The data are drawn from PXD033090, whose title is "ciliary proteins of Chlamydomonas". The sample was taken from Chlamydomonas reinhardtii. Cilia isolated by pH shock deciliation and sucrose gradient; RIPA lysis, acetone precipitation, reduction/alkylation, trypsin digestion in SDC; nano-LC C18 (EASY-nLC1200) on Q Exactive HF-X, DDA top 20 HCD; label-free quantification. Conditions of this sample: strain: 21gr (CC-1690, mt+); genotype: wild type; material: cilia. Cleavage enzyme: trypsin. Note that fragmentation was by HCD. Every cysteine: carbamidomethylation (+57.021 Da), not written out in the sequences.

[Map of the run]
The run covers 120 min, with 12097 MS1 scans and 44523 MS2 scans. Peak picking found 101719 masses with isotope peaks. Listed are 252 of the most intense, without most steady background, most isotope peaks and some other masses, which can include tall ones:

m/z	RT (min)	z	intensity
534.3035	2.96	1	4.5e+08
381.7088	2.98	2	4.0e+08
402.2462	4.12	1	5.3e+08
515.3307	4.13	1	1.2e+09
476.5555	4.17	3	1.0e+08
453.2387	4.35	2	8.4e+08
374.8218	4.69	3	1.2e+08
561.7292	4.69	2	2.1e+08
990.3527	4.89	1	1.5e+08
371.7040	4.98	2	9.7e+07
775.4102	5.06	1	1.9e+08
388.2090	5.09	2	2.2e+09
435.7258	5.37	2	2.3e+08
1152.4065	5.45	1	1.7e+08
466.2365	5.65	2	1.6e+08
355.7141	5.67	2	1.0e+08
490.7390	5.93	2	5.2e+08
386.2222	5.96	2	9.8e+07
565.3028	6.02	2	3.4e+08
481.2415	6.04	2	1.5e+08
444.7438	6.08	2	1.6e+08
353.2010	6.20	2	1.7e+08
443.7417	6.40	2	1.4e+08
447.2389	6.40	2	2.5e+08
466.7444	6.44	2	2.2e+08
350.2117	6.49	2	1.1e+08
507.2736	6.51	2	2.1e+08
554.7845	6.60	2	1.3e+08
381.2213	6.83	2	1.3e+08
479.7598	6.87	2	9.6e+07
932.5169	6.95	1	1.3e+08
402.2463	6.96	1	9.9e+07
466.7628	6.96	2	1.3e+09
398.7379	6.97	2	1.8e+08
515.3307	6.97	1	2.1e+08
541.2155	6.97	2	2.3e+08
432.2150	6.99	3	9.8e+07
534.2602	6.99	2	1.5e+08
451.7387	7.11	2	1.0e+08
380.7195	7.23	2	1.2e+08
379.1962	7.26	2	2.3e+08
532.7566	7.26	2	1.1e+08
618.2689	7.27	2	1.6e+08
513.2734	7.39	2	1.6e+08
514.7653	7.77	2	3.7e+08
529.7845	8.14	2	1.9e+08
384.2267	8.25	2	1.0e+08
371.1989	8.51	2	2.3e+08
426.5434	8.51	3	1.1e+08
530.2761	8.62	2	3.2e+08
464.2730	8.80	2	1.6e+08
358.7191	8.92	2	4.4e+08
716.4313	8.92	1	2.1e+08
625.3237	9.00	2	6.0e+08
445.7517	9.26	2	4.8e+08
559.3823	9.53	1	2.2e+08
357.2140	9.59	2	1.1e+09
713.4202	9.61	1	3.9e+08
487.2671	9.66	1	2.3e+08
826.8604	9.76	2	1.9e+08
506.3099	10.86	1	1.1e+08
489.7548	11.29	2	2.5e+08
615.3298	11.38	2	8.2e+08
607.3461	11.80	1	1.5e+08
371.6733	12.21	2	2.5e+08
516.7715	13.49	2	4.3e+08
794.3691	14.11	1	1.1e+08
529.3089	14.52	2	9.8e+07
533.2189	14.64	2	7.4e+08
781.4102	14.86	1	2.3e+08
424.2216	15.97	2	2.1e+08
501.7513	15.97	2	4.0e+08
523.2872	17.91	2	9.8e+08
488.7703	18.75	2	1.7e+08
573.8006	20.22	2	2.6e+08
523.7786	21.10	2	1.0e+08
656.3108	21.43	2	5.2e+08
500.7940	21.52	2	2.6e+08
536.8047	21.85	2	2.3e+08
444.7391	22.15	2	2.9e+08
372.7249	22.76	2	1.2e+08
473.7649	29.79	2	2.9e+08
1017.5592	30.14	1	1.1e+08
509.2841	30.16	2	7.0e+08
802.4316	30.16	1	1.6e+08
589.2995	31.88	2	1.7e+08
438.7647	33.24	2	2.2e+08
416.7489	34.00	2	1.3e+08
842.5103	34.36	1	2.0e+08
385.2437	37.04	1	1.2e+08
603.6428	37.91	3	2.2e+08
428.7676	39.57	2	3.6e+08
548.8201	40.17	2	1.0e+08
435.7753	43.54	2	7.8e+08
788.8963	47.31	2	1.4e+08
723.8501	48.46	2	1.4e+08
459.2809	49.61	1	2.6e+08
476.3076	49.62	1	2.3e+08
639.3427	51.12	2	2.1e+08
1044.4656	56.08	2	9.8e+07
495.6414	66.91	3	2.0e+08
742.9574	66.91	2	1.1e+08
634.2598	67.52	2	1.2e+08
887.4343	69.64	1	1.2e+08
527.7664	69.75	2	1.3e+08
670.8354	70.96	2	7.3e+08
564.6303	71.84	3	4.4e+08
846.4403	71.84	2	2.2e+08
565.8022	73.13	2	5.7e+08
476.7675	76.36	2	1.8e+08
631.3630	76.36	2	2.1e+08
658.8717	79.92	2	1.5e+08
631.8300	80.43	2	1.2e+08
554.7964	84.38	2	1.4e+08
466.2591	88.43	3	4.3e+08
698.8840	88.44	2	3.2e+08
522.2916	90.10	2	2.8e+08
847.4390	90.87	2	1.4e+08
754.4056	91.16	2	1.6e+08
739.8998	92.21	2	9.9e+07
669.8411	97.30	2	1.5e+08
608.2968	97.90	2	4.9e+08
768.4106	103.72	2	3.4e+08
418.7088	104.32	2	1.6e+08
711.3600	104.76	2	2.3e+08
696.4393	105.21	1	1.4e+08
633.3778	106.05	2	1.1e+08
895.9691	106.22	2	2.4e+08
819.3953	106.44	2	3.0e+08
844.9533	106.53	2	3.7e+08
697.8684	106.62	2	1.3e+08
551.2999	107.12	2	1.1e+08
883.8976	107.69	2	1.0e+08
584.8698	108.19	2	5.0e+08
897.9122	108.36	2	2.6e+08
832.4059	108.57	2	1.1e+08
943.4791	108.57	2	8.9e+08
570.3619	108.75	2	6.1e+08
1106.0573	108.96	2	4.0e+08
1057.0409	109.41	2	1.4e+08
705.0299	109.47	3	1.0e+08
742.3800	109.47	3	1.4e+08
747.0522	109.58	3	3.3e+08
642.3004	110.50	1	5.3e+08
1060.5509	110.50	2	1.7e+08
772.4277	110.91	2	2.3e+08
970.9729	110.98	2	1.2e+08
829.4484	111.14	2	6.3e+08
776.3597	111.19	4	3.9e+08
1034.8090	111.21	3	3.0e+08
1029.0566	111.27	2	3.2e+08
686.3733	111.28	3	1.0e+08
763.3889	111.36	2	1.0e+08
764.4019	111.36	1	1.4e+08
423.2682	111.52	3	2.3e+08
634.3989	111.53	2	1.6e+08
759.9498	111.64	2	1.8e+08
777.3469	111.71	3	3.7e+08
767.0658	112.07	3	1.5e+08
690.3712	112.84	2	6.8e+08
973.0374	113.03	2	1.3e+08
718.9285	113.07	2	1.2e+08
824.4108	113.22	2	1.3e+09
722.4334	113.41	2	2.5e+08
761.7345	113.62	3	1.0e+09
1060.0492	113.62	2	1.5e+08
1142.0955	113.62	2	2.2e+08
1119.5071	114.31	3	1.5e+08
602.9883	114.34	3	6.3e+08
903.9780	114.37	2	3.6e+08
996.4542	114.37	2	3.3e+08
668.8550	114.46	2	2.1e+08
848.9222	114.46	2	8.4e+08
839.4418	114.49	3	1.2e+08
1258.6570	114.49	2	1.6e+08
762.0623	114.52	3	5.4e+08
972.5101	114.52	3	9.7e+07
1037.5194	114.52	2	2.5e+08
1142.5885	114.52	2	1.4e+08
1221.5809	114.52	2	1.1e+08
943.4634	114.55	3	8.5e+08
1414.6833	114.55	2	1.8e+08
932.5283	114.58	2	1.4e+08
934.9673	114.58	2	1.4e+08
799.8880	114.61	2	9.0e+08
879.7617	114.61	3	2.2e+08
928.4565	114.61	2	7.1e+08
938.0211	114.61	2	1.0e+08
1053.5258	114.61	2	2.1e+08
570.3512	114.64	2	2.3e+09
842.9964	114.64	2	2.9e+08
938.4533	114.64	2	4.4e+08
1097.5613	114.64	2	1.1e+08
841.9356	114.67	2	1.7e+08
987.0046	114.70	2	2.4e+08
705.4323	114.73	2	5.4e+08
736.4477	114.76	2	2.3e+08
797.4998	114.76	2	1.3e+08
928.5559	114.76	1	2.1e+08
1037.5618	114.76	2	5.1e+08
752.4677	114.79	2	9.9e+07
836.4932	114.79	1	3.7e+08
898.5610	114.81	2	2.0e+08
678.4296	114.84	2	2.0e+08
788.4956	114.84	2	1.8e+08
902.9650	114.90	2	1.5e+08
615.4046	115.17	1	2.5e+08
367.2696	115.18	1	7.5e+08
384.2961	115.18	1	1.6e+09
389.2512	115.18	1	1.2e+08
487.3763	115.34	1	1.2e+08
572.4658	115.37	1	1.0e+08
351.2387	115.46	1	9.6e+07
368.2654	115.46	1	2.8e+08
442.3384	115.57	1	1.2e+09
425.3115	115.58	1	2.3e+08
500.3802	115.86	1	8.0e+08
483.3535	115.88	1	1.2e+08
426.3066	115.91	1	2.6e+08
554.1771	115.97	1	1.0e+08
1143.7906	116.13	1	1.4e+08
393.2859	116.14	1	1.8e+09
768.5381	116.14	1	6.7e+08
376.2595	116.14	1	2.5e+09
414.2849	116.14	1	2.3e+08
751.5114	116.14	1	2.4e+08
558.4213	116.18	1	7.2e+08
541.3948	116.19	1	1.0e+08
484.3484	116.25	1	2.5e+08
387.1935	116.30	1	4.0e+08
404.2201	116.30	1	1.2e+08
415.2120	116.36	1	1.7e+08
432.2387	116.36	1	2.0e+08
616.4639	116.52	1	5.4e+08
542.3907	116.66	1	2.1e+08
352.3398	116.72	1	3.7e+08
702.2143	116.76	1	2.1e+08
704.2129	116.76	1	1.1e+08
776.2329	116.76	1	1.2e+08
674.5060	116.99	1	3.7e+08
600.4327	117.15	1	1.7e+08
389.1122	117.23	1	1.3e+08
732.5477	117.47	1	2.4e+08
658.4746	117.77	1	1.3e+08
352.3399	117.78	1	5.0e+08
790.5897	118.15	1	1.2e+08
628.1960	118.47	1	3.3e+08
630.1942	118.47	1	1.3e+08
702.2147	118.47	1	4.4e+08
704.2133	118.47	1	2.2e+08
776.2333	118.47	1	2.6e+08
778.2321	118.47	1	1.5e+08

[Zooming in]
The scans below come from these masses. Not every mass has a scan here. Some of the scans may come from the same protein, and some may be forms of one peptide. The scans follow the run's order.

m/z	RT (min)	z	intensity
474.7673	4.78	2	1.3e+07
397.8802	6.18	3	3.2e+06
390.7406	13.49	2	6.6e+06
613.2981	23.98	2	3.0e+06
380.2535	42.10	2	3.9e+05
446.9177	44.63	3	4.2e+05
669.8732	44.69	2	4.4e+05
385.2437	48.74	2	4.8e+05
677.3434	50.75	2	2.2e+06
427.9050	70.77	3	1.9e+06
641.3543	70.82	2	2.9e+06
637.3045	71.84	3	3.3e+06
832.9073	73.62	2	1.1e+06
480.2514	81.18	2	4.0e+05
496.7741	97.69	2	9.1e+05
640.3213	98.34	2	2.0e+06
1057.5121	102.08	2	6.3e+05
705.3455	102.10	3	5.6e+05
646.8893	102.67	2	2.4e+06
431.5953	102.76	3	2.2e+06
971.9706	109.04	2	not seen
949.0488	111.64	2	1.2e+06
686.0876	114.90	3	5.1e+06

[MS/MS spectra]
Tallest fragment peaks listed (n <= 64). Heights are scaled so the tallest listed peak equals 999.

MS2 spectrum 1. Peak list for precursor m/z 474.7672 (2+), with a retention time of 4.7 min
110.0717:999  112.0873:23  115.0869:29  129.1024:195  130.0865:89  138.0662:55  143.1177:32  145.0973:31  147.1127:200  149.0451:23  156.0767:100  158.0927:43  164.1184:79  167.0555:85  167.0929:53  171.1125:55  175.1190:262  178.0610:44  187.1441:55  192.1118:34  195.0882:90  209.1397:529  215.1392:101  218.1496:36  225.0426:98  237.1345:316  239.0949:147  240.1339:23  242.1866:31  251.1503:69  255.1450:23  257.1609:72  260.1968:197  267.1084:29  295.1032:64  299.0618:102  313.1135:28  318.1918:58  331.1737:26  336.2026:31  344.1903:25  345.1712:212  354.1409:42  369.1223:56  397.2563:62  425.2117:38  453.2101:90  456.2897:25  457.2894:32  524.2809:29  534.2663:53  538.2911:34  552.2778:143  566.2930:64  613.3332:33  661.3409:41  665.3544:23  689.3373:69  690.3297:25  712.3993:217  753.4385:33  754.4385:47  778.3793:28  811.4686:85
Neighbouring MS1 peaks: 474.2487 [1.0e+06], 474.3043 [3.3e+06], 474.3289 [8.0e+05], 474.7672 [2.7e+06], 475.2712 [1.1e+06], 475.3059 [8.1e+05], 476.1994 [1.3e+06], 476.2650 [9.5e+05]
Putative IDs: {"HVVSEHLK": "99%"}
Protein: Radial spike protein 8 (RSP8, Q27YU6)
Explained peaks: immonium H = 110.0717 | y1-H2O = 129.1024 | y1-NH3 = 130.0865 | y1 = 147.1127 | a2 = 209.1397 | b2 = 237.1345 | y2-H2O = 242.1866 | internal HL = 251.1503 | y2 = 260.1968 | internal EH = 267.1084 | b3-H2O = 318.1918 | b3 = 336.2026 | b6^2+ = 345.1712 | internal SEH = 354.1409 | y3 = 397.2563 | internal VSEH = 453.2101 | a5 = 524.2809 | b5-H2O = 534.2663 | b5 = 552.2778 | y5 = 613.3332 | a6 = 661.3409 | b6 = 689.3373 | y6 = 712.3993 | y7 = 811.4686

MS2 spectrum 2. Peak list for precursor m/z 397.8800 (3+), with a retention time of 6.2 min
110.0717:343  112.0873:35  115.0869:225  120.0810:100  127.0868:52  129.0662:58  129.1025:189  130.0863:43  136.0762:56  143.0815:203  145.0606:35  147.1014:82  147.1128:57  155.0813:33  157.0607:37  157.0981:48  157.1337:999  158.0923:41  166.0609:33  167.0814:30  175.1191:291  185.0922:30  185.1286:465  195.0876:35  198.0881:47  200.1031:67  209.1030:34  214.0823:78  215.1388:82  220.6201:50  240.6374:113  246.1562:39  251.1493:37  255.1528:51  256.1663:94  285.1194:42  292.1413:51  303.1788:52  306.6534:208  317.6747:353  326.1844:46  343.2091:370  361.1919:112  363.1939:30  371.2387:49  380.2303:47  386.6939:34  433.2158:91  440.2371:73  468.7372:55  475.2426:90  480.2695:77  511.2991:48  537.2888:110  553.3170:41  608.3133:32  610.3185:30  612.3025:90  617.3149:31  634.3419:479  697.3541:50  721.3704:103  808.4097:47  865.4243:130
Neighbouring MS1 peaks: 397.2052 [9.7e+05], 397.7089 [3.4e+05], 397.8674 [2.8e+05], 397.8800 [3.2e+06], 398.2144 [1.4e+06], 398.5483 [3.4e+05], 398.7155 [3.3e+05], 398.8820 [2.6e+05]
Putative IDs: {"ALAAGSSPGHPAR": "99%"}
Protein: Cyclic nucleotide-binding domain-containing protein (CHLRE_16g674550v5, A0A2K3CVH6)
Explained peaks: immonium H = 110.0717 | immonium R-NH3 = 112.0873 | internal AA-CO = 115.0869 | internal PG-CO = 127.0868 | internal AG = 129.0662 | internal AA = 143.0815 | internal GS = 145.0606 | internal PG = 155.0813 | internal SP-CO = 157.0981 | a2 = 157.1337 | y1-NH3 = 158.0923 | internal SP-H2O = 167.0814 | y1 = 175.1191 | internal SP = 185.0922 | b2 = 185.1286 | internal GH = 195.0876 | internal AAG = 200.1031 | y4^2+ = 240.6374 | y2 = 246.1562 | b3 = 256.1663 | internal PGH = 292.1413 | y6^2+ = 317.6747 | y3-NH3 = 326.1844 | y3 = 343.2091 | y7^2+ = 361.1919 | y9^2+ = 433.2158 | y10^2+ = 468.7372 | y4 = 480.2695 | y5 = 537.2888 | y6-NH3 = 617.3149 | y6 = 634.3419 | y7 = 721.3704 | y8 = 808.4097 | y9 = 865.4243

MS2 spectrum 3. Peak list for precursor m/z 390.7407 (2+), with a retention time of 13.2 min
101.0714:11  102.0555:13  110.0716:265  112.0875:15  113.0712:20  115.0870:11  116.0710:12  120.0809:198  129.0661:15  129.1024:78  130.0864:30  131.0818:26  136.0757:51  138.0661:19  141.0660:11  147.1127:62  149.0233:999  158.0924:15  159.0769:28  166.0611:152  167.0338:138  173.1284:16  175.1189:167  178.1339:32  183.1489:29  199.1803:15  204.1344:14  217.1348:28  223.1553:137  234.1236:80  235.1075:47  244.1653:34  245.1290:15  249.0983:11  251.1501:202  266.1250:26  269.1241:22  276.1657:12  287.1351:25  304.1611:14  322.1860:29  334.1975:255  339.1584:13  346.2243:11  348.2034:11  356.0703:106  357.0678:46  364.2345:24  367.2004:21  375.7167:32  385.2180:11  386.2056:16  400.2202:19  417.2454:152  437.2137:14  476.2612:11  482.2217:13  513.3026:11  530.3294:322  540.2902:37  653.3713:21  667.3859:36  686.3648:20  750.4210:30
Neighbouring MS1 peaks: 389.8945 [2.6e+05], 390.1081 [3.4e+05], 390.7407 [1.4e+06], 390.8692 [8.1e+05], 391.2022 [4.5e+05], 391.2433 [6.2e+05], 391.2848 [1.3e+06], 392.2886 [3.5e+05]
Putative IDs: {"HIIAGAAK": "80%"}
Protein: Uncharacterized protein (CHLRE_08g360100v5, A8JGG5), if the peptide is right
Explained peaks: immonium H = 110.0716 | y1-H2O = 129.1024 | y1-NH3 = 130.0864 | y1 = 147.1127 | a2 = 223.1553 | b2 = 251.1501 | b3-H2O = 346.2243 | b3 = 364.2345 | y5-NH3 = 400.2202 | y5 = 417.2454 | y6-NH3 = 513.3026 | y6 = 530.3294

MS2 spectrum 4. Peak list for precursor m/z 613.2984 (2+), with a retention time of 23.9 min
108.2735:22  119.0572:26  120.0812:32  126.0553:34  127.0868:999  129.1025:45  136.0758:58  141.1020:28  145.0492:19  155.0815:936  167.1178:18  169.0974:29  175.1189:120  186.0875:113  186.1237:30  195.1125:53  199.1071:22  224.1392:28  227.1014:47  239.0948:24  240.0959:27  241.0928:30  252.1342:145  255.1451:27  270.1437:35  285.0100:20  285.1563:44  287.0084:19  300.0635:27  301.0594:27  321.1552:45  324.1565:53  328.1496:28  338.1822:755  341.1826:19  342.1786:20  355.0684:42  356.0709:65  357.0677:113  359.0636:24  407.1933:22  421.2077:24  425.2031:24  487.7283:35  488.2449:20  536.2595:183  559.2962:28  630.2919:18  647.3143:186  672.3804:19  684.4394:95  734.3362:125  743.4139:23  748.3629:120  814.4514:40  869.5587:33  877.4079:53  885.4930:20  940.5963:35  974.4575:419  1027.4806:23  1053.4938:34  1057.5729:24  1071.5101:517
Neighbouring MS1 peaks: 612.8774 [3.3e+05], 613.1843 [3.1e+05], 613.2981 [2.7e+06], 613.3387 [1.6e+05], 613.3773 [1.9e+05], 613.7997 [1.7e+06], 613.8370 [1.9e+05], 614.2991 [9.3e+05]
Putative IDs: {"GPPPETPPDYR": "99%"}
Protein: Radial spike protein 8 (RSP8, Q27YU6)
Explained peaks: a2 = 127.0868 | immonium Y = 136.0758 | b2 = 155.0815 | internal PP-CO = 167.1178 | y1 = 175.1189 | internal PP = 195.1125 | internal TP = 199.1071 | a3 = 224.1392 | internal PE = 227.1014 | b3 = 252.1342 | y2-NH3 = 321.1552 | internal PPE = 324.1565 | internal PET = 328.1496 | y2 = 338.1822 | internal PPPE = 421.2077 | internal PPET = 425.2031 | y8^2+ = 487.7283 | y9^2+ = 536.2595 | y5-NH3 = 630.2919 | y5 = 647.3143 | y6 = 748.3629 | y7 = 877.4079 | y8 = 974.4575 | y9-H2O = 1053.4938 | y9 = 1071.5101

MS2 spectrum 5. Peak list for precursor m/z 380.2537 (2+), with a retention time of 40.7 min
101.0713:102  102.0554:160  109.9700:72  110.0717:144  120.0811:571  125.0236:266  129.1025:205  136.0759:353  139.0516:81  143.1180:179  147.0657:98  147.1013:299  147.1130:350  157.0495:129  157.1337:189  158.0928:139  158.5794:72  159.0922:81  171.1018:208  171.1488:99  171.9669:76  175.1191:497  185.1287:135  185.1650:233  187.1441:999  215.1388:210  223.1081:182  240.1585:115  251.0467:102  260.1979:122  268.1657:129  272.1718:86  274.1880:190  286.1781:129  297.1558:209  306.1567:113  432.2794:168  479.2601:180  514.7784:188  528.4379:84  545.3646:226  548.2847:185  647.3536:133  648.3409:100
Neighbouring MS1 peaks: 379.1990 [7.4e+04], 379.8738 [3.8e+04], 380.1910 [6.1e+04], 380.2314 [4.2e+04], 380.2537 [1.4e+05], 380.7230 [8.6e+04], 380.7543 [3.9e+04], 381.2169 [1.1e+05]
Putative IDs: {"TLIATLK": "90%"}
Protein: Cyclic nucleotide-binding domain-containing protein (CHLRE_16g674550v5, A0A2K3CVH6)
Explained peaks: y1-H2O = 129.1025 | y1 = 147.1130 | a2 = 187.1441 | b2 = 215.1388 | y2 = 260.1979 | internal IAT-H2O = 268.1657 | internal IAT = 286.1781 | y4 = 432.2794 | y5 = 545.3646

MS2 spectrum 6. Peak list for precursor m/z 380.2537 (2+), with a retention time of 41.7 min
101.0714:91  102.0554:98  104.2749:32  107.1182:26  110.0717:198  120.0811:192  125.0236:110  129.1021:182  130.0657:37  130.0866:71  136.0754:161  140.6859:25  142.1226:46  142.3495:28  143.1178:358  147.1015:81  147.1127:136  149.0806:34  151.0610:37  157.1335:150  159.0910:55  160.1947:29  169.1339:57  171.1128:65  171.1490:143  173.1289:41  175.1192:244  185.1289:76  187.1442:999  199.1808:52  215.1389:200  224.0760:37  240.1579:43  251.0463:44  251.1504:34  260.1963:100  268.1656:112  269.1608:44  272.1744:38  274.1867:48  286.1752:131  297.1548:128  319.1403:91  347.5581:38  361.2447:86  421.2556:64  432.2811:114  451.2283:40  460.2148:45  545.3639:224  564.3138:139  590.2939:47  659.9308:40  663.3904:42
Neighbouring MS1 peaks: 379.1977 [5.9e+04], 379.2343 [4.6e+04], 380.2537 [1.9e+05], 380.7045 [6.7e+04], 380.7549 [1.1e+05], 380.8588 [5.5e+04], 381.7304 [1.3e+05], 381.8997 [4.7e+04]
Same precursor as scan 5. Recurring here: that scan's b2, y1, y2, y4 and y5.
Putative IDs: {"TLIATLK": "99%"}
Protein: Cyclic nucleotide-binding domain-containing protein (CHLRE_16g674550v5, A0A2K3CVH6)
Explained peaks: y1-H2O = 129.1021 | y1-NH3 = 130.0866 | y1 = 147.1127 | a2 = 187.1442 | b2 = 215.1389 | y2 = 260.1963 | internal IAT-H2O = 268.1656 | internal IAT = 286.1752 | y3 = 361.2447 | y4 = 432.2811 | y5 = 545.3639

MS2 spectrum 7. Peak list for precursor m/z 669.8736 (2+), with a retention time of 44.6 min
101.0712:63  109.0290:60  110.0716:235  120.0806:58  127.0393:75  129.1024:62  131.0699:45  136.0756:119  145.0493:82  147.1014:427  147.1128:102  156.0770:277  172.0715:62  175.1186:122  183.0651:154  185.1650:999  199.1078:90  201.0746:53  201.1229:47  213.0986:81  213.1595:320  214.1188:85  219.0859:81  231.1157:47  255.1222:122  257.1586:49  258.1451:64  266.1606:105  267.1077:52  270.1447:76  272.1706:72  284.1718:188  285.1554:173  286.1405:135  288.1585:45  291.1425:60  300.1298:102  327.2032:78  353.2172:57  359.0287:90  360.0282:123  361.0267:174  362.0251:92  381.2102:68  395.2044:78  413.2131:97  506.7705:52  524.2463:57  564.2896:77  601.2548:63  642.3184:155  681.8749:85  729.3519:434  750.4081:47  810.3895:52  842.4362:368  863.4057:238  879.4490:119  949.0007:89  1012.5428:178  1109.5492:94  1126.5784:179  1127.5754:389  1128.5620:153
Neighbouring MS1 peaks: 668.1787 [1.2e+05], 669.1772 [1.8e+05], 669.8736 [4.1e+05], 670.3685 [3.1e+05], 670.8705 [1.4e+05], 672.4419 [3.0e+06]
Putative IDs: {"VLNGLLSTQEHK": "99%"}
Protein: Radial spike protein 8 (RSP8, Q27YU6)
Explained peaks: immonium Q = 101.0712 | immonium H = 110.0716 | y1-H2O = 129.1024 | y1 = 147.1128 | internal NG = 172.0715 | a2 = 185.1650 | internal LS = 201.1229 | b2 = 213.1595 | y2-H2O = 266.1606 | internal EH = 267.1077 | y2 = 284.1718 | internal LNG = 285.1554 | b3 = 327.2032 | y3-H2O = 395.2044 | y3 = 413.2131 | y9^2+ = 506.7705 | y4-NH3 = 524.2463 | y5 = 642.3184 | y6 = 729.3519 | y7 = 842.4362 | y9 = 1012.5428 | y10-NH3 = 1109.5492 | y10 = 1126.5784

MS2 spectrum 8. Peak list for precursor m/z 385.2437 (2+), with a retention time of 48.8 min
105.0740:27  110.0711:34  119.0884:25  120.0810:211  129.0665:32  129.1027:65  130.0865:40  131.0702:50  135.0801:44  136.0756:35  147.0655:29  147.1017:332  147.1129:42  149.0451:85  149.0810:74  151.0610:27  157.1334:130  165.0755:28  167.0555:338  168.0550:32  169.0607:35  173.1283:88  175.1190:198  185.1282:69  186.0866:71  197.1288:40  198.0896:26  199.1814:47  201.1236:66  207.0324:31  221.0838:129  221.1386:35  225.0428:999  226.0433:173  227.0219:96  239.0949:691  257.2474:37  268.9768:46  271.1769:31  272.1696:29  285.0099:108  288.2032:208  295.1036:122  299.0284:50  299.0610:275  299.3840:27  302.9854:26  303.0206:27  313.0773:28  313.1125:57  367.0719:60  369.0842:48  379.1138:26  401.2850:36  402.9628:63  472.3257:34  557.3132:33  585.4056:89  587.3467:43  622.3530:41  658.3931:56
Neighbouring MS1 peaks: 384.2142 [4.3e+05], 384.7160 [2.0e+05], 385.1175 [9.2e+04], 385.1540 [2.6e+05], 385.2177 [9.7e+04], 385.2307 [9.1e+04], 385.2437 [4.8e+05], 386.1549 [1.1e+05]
Putative IDs: unidentified

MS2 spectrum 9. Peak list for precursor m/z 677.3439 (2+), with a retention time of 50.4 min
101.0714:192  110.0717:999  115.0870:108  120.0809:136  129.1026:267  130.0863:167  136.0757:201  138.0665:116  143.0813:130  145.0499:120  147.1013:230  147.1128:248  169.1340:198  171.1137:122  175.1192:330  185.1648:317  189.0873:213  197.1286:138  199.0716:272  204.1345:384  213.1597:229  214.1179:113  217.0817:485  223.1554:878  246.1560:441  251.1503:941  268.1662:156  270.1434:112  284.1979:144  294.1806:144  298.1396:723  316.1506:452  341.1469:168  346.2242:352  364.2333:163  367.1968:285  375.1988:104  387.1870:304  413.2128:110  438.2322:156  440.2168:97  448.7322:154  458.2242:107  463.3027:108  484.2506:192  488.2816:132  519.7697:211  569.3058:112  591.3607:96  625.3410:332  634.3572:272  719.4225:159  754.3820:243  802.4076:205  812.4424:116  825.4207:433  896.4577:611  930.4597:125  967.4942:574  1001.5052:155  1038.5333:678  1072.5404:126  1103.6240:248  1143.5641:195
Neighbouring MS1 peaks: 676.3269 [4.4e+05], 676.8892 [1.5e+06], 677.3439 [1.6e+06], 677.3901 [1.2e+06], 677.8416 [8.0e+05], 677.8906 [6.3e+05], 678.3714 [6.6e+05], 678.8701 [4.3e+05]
Putative IDs: {"DTVAAAAEHLEAR": "99%"}
Protein: Radial spike protein 8 (RSP8, Q27YU6)
Explained peaks: immonium H = 110.0717 | internal AA-CO = 115.0870 | internal AA = 143.0813 | internal VA = 171.1137 | y1 = 175.1192 | a2 = 189.0873 | b2-H2O = 199.0716 | internal AAA = 214.1179 | b2 = 217.0817 | y2 = 246.1560 | b3-H2O = 298.1396 | b3 = 316.1506 | y3 = 375.1988 | b4 = 387.1870 | y7^2+ = 413.2128 | b5-H2O = 440.2168 | y8^2+ = 448.7322 | b5 = 458.2242 | y9^2+ = 484.2506 | y4 = 488.2816 | y10^2+ = 519.7697 | y11^2+ = 569.3058 | y5 = 625.3410 | y6 = 754.3820 | y7 = 825.4207 | y8 = 896.4577 | y9 = 967.4942 | y10 = 1038.5333
Probable second peptide in the scan: HLLVQQPVAYGK (2+, m/z 676.89): y1 = 147.1128 | y2 = 204.1345 | b2 = 251.1503 | b3 = 364.2333 | y3 = 367.1968 | y4 = 438.2322 | b4 = 463.3027 | b5 = 591.3607 | y6 = 634.3572 | b6 = 719.4225

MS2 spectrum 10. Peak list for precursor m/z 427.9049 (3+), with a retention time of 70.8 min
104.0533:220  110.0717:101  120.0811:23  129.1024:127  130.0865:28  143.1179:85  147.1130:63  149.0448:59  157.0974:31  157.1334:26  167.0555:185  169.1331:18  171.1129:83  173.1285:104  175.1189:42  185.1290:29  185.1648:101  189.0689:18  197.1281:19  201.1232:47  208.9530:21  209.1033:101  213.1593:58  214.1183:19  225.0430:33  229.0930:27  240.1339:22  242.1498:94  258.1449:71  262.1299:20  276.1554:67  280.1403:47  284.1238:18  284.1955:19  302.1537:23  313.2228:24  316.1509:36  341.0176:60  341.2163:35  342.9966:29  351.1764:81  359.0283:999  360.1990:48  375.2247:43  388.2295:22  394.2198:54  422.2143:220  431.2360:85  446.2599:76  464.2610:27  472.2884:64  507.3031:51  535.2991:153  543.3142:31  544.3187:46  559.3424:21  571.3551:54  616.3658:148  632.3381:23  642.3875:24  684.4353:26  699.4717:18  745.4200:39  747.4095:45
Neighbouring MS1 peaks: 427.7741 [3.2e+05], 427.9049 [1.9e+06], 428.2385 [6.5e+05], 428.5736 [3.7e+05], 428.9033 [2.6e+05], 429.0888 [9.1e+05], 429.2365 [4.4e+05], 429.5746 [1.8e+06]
Putative IDs: {"HAAAALMGLAVEK": "99%"}
Protein: Radial spike protein 8 (RSP8, Q27YU6)
Explained peaks: immonium M = 104.0533 | immonium H = 110.0717 | y1-H2O = 129.1024 | y1-NH3 = 130.0865 | y1 = 147.1130 | b2 = 209.1033 | internal AAA = 214.1183 | internal GLA = 242.1498 | y2-H2O = 258.1449 | b3-H2O = 262.1299 | y2 = 276.1554 | b3 = 280.1403 | internal LAV = 284.1955 | internal LMG = 302.1537 | internal GLAV = 341.2163 | b4 = 351.1764 | y3 = 375.2247 | a5 = 394.2198 | b5 = 422.2143 | y4 = 446.2599 | a6 = 507.3031 | b6 = 535.2991 | y5 = 559.3424 | y6 = 616.3658 | y7 = 747.4095

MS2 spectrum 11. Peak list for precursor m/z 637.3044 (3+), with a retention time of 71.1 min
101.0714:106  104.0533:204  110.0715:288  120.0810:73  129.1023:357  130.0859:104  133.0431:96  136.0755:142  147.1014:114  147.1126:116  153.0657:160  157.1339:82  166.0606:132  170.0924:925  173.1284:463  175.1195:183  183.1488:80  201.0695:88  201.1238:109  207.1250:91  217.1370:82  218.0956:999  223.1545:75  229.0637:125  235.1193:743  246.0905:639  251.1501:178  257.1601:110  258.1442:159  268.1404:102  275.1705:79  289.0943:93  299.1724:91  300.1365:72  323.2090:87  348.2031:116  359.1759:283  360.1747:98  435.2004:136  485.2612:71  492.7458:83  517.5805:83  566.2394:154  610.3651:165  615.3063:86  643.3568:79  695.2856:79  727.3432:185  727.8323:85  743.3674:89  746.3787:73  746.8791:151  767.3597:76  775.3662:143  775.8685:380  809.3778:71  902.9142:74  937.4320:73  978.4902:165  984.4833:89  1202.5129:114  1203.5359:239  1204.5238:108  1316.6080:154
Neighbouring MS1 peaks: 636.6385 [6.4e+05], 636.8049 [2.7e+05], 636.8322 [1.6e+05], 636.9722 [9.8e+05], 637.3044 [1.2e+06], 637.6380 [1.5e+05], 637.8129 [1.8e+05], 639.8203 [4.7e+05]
Putative IDs: not identified

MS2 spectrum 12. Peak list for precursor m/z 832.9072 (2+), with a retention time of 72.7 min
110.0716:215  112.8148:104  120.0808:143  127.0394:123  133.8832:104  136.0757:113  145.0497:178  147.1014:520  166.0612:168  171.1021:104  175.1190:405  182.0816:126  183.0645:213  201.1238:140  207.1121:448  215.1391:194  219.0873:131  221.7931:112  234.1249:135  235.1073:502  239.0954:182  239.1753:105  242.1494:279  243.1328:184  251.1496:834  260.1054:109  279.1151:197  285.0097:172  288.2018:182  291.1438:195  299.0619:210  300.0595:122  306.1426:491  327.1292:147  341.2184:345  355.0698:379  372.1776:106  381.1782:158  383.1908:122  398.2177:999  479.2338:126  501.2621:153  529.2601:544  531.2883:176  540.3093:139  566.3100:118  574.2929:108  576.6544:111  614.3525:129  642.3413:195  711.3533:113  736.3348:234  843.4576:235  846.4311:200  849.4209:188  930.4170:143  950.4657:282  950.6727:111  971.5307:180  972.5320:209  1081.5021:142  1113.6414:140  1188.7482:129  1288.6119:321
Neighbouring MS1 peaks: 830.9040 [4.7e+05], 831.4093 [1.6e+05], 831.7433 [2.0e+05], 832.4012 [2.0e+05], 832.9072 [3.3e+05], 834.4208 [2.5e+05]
Putative IDs: {"SFAASNDGAAQLNLER via the M+1 peak": "40%", "SFAASN[Deamidated]DGAAQLNLER": "15%"}
Either deamidation, or the instrument picked a heavier isotope.
Protein: Radial spike protein 8 (RSP8, Q27YU6), if the peptide is right
Explained peaks (best match): immonium F = 120.0808 | y1 = 175.1190 | a2 = 207.1121 | b2 = 235.1073 | b3 = 306.1426 | y4 = 531.2883 | y7 = 843.4576 | y9 = 971.5307 | y9 isotope = 972.5320

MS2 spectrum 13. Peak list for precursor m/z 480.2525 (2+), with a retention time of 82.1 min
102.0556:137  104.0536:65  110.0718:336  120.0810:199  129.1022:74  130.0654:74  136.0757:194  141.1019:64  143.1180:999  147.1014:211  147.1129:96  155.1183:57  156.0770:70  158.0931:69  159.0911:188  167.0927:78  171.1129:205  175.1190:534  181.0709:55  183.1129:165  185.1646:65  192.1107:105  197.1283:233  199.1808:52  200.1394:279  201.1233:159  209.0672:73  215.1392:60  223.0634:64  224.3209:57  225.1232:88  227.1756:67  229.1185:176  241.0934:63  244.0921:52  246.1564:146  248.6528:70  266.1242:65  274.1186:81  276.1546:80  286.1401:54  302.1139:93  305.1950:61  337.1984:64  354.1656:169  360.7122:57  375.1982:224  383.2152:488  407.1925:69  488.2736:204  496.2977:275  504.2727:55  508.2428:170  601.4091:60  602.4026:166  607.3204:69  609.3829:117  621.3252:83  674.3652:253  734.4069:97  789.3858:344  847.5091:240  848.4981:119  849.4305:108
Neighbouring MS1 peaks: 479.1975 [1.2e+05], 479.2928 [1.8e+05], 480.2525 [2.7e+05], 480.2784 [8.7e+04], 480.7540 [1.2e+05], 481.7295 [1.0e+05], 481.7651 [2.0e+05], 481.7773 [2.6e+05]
Putative IDs: {"GIDWLAER": "99%"}
Protein: ADP-ribosylation factor-like protein 6 (CHLRE_16g664500v5, A8JF99)
Explained peaks: immonium E = 102.0556 | a2 = 143.1180 | y1-NH3 = 158.0931 | immonium W = 159.0911 | b2 = 171.1129 | y1 = 175.1190 | b3 = 286.1401 | y3 = 375.1982 | y5 = 674.3652 | y6 = 789.3858

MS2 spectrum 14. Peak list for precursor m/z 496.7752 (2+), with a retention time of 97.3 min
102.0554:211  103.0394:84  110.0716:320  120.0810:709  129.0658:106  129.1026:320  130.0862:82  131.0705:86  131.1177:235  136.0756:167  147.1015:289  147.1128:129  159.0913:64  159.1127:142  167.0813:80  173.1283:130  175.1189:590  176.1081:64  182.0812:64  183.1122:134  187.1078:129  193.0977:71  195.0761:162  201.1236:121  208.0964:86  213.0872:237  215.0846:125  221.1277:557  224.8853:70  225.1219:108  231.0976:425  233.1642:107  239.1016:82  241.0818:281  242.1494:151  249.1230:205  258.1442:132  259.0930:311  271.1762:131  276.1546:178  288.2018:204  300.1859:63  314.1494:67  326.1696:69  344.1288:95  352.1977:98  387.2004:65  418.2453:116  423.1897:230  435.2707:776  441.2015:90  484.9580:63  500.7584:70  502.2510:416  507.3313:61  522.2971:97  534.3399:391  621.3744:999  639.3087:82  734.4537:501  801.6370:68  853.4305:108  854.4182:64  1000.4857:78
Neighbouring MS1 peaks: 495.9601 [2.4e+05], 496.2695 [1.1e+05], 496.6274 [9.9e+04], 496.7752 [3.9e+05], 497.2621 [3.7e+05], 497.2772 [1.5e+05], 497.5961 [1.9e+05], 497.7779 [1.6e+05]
Putative IDs: {"EELSVFLR": "99%"}
Protein: EF-hand domain-containing protein (CHLRE_08g385100v5, A0A2K3DIC5)
Explained peaks: a1 = 102.0554 | immonium F = 120.0810 | internal SV-CO = 159.1127 | internal LS-CO = 173.1283 | y1 = 175.1189 | internal LS-H2O = 183.1122 | internal SV = 187.1078 | internal LS = 201.1236 | a2 = 231.0976 | b2-H2O = 241.0818 | b2 = 259.0930 | y2-NH3 = 271.1762 | y2 = 288.2018 | y3-NH3 = 418.2453 | y3 = 435.2707 | b4-H2O = 441.2015 | y4 = 534.3399 | y5 = 621.3744 | y6 = 734.4537

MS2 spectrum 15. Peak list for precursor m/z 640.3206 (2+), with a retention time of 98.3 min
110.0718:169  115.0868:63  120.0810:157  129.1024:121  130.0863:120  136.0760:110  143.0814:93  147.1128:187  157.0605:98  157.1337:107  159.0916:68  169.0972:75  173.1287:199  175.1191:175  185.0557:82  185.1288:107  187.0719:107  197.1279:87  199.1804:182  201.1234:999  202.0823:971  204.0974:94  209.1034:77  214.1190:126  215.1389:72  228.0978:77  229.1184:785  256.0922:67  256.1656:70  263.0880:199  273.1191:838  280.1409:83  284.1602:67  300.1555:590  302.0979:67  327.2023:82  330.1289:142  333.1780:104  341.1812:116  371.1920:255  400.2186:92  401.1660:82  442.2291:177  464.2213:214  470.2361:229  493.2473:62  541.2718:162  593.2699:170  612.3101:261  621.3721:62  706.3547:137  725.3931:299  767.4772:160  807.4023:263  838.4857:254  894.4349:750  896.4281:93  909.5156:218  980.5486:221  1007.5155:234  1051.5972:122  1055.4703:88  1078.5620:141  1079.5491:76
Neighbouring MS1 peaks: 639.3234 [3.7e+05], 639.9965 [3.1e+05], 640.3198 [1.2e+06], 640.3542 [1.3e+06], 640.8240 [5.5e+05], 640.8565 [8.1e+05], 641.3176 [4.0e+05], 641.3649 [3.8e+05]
Putative IDs: {"SNALSTLEGMTR": "99%"}
Protein: Radial spike protein 8 (RSP8, Q27YU6)
Explained peaks: y1 = 175.1191 | b2-NH3 = 185.0557 | b2 = 202.0823 | b3-NH3 = 256.0922 | b3 = 273.1191 | internal LEG = 300.1555 | y5 = 593.2699 | y6 = 706.3547 | y7 = 807.4023 | y8 = 894.4349 | y9 = 1007.5155 | y10 = 1078.5620

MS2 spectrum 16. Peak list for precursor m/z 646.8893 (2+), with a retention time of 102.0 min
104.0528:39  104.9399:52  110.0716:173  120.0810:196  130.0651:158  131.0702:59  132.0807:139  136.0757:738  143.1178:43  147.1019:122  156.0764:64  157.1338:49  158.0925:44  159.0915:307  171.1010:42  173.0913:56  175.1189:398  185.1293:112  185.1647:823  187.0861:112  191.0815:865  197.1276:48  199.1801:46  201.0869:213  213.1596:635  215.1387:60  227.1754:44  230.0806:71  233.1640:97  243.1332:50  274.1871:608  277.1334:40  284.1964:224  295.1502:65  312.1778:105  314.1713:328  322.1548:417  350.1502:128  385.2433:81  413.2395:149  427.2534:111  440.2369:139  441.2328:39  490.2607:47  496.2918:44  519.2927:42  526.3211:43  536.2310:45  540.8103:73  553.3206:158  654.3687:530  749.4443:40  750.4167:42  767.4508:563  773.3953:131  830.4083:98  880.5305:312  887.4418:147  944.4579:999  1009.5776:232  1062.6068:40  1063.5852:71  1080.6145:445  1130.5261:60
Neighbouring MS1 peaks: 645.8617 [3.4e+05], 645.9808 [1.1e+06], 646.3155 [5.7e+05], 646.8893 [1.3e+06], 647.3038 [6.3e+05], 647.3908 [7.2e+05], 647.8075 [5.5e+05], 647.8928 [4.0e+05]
Putative IDs: {"VLAELLTLQHR": "99%"}
Protein: Radial spike protein 8 (RSP8, Q27YU6)
Explained peaks: immonium H = 110.0716 | internal LA-CO = 157.1338 | y1-NH3 = 158.0925 | internal AE-CO = 173.0913 | y1 = 175.1189 | internal LA = 185.1293 | a2 = 185.1647 | internal LT-H2O = 197.1276 | internal LL-CO = 199.1801 | internal AE = 201.0869 | b2 = 213.1596 | internal LT = 215.1387 | internal LL = 227.1754 | internal EL = 243.1332 | b3 = 284.1964 | y2-NH3 = 295.1502 | y2 = 312.1778 | internal LAE = 314.1713 | a4 = 385.2433 | b4 = 413.2395 | internal LAEL = 427.2534 | y3 = 440.2369 | y8-H2O^2+ = 496.2918 | b5 = 526.3211 | y9^2+ = 540.8103 | y4 = 553.3206 | y5 = 654.3687 | y6-H2O = 749.4443 | y6 = 767.4508 | y7 = 880.5305 | y8 = 1009.5776 | y9-H2O = 1062.6068 | y9-NH3 = 1063.5852 | y9 = 1080.6145
Probable second peptide in the scan: YWGGGPWTDVR (2+, m/z 647.31): y2 = 274.1871 | b2 = 350.1502 | y4 = 490.2607 | y6 = 773.3953 | y8 = 887.4418 | y9 = 944.4579

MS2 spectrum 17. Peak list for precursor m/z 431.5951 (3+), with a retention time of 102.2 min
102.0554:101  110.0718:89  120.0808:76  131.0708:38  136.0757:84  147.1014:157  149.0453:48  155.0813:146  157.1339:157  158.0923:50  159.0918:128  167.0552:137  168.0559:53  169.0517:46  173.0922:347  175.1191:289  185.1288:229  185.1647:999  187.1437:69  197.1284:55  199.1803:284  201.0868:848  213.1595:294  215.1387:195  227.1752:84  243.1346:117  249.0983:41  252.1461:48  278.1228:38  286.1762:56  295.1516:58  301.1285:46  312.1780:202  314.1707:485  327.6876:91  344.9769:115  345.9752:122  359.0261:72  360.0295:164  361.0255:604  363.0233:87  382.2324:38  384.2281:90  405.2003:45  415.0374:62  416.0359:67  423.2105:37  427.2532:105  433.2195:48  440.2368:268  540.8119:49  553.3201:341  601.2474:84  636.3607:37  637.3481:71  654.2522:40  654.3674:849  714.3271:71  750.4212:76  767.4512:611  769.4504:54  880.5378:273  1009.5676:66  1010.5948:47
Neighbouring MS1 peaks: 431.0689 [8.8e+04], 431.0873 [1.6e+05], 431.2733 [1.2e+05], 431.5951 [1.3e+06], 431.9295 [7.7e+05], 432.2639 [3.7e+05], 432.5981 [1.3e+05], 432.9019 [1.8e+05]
Same neutral mass as scan 16, at another charge and at about the same time. Recurring here: scan 16's y1, y2, y3, y4, y5, y6, y7 and y9^2+.
Putative IDs: {"VLAELLTLQHR": "99%"}
Protein: Radial spike protein 8 (RSP8, Q27YU6)
Explained peaks: immonium E = 102.0554 | immonium H = 110.0718 | internal LA-CO = 157.1339 | y1-NH3 = 158.0923 | internal AE-CO = 173.0922 | y1 = 175.1191 | internal LA = 185.1288 | a2 = 185.1647 | internal LT-CO = 187.1437 | internal LT-H2O = 197.1284 | internal LL-CO = 199.1803 | internal AE = 201.0868 | b2 = 213.1595 | internal LT = 215.1387 | internal LL = 227.1752 | internal EL = 243.1346 | y2-NH3 = 295.1516 | y2 = 312.1780 | internal LAE = 314.1707 | y5^2+ = 327.6876 | y6^2+ = 384.2281 | y3-NH3 = 423.2105 | internal LAEL = 427.2532 | y3 = 440.2368 | y9^2+ = 540.8119 | y4 = 553.3201 | y5-H2O = 636.3607 | y5 = 654.3674 | y6-NH3 = 750.4212 | y6 = 767.4512 | y7 = 880.5378

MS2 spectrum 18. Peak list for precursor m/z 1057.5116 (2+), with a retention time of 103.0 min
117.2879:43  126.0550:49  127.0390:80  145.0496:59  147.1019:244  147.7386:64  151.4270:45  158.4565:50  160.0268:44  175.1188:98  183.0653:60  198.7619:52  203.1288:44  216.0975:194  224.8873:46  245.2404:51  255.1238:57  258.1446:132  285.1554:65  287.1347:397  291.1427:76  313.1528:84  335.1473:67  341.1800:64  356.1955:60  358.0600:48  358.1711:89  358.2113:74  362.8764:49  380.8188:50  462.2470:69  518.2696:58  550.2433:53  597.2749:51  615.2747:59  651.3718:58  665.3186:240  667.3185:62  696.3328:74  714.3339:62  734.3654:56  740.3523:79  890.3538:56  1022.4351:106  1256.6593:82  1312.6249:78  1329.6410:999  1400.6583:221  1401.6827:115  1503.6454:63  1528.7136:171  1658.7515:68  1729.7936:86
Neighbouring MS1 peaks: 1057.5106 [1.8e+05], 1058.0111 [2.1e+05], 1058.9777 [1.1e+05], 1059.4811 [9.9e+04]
Putative IDs: {"TNAVAEGAAPPLCQLASQCR": "99%"}
Protein: Radial spike protein 8 (RSP8, Q27YU6)
Explained peaks: y1 = 175.1188 | b2 = 216.0975 | internal NAV = 285.1554 | b3 = 287.1347 | y2 = 335.1473 | y4 = 550.2433 | y11^2+ = 665.3186 | b8-H2O = 696.3328 | b8 = 714.3339 | y6 = 734.3654 | y8 = 1022.4351 | y11-NH3 = 1312.6249 | y11 = 1329.6410 | y12 = 1400.6583 | y14 = 1528.7136

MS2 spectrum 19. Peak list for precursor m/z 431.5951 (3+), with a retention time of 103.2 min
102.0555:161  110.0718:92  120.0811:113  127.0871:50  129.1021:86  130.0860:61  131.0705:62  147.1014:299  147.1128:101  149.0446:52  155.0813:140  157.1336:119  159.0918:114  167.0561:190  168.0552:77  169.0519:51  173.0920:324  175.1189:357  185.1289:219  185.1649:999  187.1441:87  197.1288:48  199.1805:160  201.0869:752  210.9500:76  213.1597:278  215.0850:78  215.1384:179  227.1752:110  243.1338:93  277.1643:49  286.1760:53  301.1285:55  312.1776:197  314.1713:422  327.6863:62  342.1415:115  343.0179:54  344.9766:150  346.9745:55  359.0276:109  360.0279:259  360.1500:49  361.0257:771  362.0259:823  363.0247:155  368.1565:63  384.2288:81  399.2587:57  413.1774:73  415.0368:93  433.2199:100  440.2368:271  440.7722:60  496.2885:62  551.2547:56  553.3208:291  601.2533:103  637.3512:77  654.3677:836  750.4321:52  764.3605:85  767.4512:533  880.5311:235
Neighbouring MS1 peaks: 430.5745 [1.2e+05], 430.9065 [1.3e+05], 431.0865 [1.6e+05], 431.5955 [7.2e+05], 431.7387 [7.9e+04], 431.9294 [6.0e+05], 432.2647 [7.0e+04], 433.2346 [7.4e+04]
Same precursor as scan 17. Shared peaks include scan 17's y2, y3, y4, y5, y5^2+, y6, y6^2+ and y7.
Putative IDs: {"VLAELLTLQHR": "99%"}
Protein: Radial spike protein 8 (RSP8, Q27YU6)
Explained peaks: immonium E = 102.0555 | immonium H = 110.0718 | y1 = 175.1189 | a2 = 185.1649 | b2 = 213.1597 | y4^2+ = 277.1643 | y2 = 312.1776 | internal LAE = 314.1713 | y5^2+ = 327.6863 | y6^2+ = 384.2288 | y3 = 440.2368 | y7^2+ = 440.7722 | y8-H2O^2+ = 496.2885 | y4 = 553.3208 | y5 = 654.3677 | y6-NH3 = 750.4321 | y6 = 767.4512 | y7 = 880.5311

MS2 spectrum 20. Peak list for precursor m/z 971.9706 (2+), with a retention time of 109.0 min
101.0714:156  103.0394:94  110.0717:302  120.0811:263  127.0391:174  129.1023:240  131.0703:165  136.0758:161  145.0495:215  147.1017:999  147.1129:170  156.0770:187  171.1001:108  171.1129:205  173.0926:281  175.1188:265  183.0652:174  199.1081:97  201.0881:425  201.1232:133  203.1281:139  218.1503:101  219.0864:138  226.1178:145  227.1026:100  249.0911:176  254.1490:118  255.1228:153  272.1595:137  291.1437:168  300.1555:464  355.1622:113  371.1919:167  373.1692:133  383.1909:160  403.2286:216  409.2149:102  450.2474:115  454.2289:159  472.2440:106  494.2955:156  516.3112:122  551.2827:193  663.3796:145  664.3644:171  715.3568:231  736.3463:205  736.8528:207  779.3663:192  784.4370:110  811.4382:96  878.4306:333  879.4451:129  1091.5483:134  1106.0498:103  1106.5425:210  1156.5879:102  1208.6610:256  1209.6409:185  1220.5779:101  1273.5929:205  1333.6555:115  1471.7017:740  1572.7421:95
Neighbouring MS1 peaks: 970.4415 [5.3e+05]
Putative IDs: {"AEVATPTSNCTFLTFQR": "99%"}
Protein: Cyclic nucleotide-binding domain-containing protein (CHLRE_16g674550v5, A0A2K3CVH6)
Explained peaks: immonium Q = 101.0714 | immonium F = 120.0811 | a2 = 173.0926 | y1 = 175.1188 | b2 = 201.0881 | a3 = 272.1595 | b3 = 300.1555 | b4 = 371.1919 | y3 = 450.2474 | b5-H2O = 454.2289 | b5 = 472.2440 | y4 = 551.2827 | y5 = 664.3644 | y12^2+ = 736.3463 | y12^2+ isotope = 736.8528 | y6 = 811.4382 | y10 = 1273.5929 | y12 = 1471.7017 | y13 = 1572.7421

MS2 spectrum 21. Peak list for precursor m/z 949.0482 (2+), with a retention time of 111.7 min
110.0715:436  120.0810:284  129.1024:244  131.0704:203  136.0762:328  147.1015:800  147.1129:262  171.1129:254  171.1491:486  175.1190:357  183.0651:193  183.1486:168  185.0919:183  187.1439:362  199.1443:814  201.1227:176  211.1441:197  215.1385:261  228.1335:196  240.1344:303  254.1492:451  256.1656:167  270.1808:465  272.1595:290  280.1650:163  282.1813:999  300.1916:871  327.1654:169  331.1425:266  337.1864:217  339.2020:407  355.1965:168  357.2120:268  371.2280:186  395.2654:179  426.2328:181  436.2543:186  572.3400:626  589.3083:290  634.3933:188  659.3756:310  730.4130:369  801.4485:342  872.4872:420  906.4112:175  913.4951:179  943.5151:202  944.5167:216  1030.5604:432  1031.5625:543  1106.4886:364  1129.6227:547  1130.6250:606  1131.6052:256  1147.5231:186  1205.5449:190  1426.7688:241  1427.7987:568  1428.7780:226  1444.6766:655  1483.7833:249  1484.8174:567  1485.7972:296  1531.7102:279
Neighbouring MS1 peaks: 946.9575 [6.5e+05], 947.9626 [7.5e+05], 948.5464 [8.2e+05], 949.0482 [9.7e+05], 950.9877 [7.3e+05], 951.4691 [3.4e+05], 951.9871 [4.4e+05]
Putative IDs: unidentified

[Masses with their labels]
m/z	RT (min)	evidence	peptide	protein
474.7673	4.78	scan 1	HVVSEHLK	RSP8
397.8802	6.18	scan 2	ALAAGSSPGHPAR	Cyclic nucleotide-binding domain-containing protein (A0A2K3CVH6)
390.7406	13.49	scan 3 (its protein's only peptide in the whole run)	HIIAGAAK (uncertain)	Uncharacterized protein (A8JGG5), if the peptide is right (rests on one peptide)
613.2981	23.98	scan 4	GPPPETPPDYR	RSP8
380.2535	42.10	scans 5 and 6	TLIATLK	Cyclic nucleotide-binding domain-containing protein (A0A2K3CVH6)
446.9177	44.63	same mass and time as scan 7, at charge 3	VLNGLLSTQEHK	RSP8
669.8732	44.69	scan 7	VLNGLLSTQEHK	RSP8
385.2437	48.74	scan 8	unknown	-
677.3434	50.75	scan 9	DTVAAAAEHLEAR	RSP8
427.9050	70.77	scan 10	HAAAALMGLAVEK	RSP8
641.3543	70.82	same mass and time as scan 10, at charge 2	HAAAALMGLAVEK	RSP8
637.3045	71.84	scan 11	unknown	-
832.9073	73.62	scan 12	SFAASNDGAAQLNLER via the M+1 peak (only a guess)	RSP8, if the peptide is right
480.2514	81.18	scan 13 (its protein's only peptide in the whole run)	GIDWLAER	ADP-ribosylation factor-like protein 6 (A8JF99) (rests on one peptide)
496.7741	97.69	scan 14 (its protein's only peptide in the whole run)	EELSVFLR	EF-hand domain-containing protein (A0A2K3DIC5) (rests on one peptide)
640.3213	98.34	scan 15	SNALSTLEGMTR	RSP8
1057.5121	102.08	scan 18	TNAVAEGAAPPLCQLASQCR	RSP8
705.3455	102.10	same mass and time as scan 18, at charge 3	TNAVAEGAAPPLCQLASQCR	RSP8
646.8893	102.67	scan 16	VLAELLTLQHR	RSP8
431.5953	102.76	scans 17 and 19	VLAELLTLQHR	RSP8
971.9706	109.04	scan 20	AEVATPTSNCTFLTFQR	Cyclic nucleotide-binding domain-containing protein (A0A2K3CVH6)
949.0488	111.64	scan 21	unknown	-
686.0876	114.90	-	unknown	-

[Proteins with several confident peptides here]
- Scans 1, 4, 7, 9, 10, 15, 16, 17, 18 and 19: 8 peptides of Radial spike protein 8 (RSP8, Q27YU6). These scans cover residues 8-15, 66-97, 188-199, 266-276, 281-293, 324-336 and 355-365 of its 378 residues. Scan 12 may belong here too.
- Scans 2, 5, 6 and 20: 3 peptides of Cyclic nucleotide-binding domain-containing protein (CHLRE_16g674550v5, A0A2K3CVH6). These scans cover residues 421-427, 444-460 and 1092-1104 of its 1141 residues.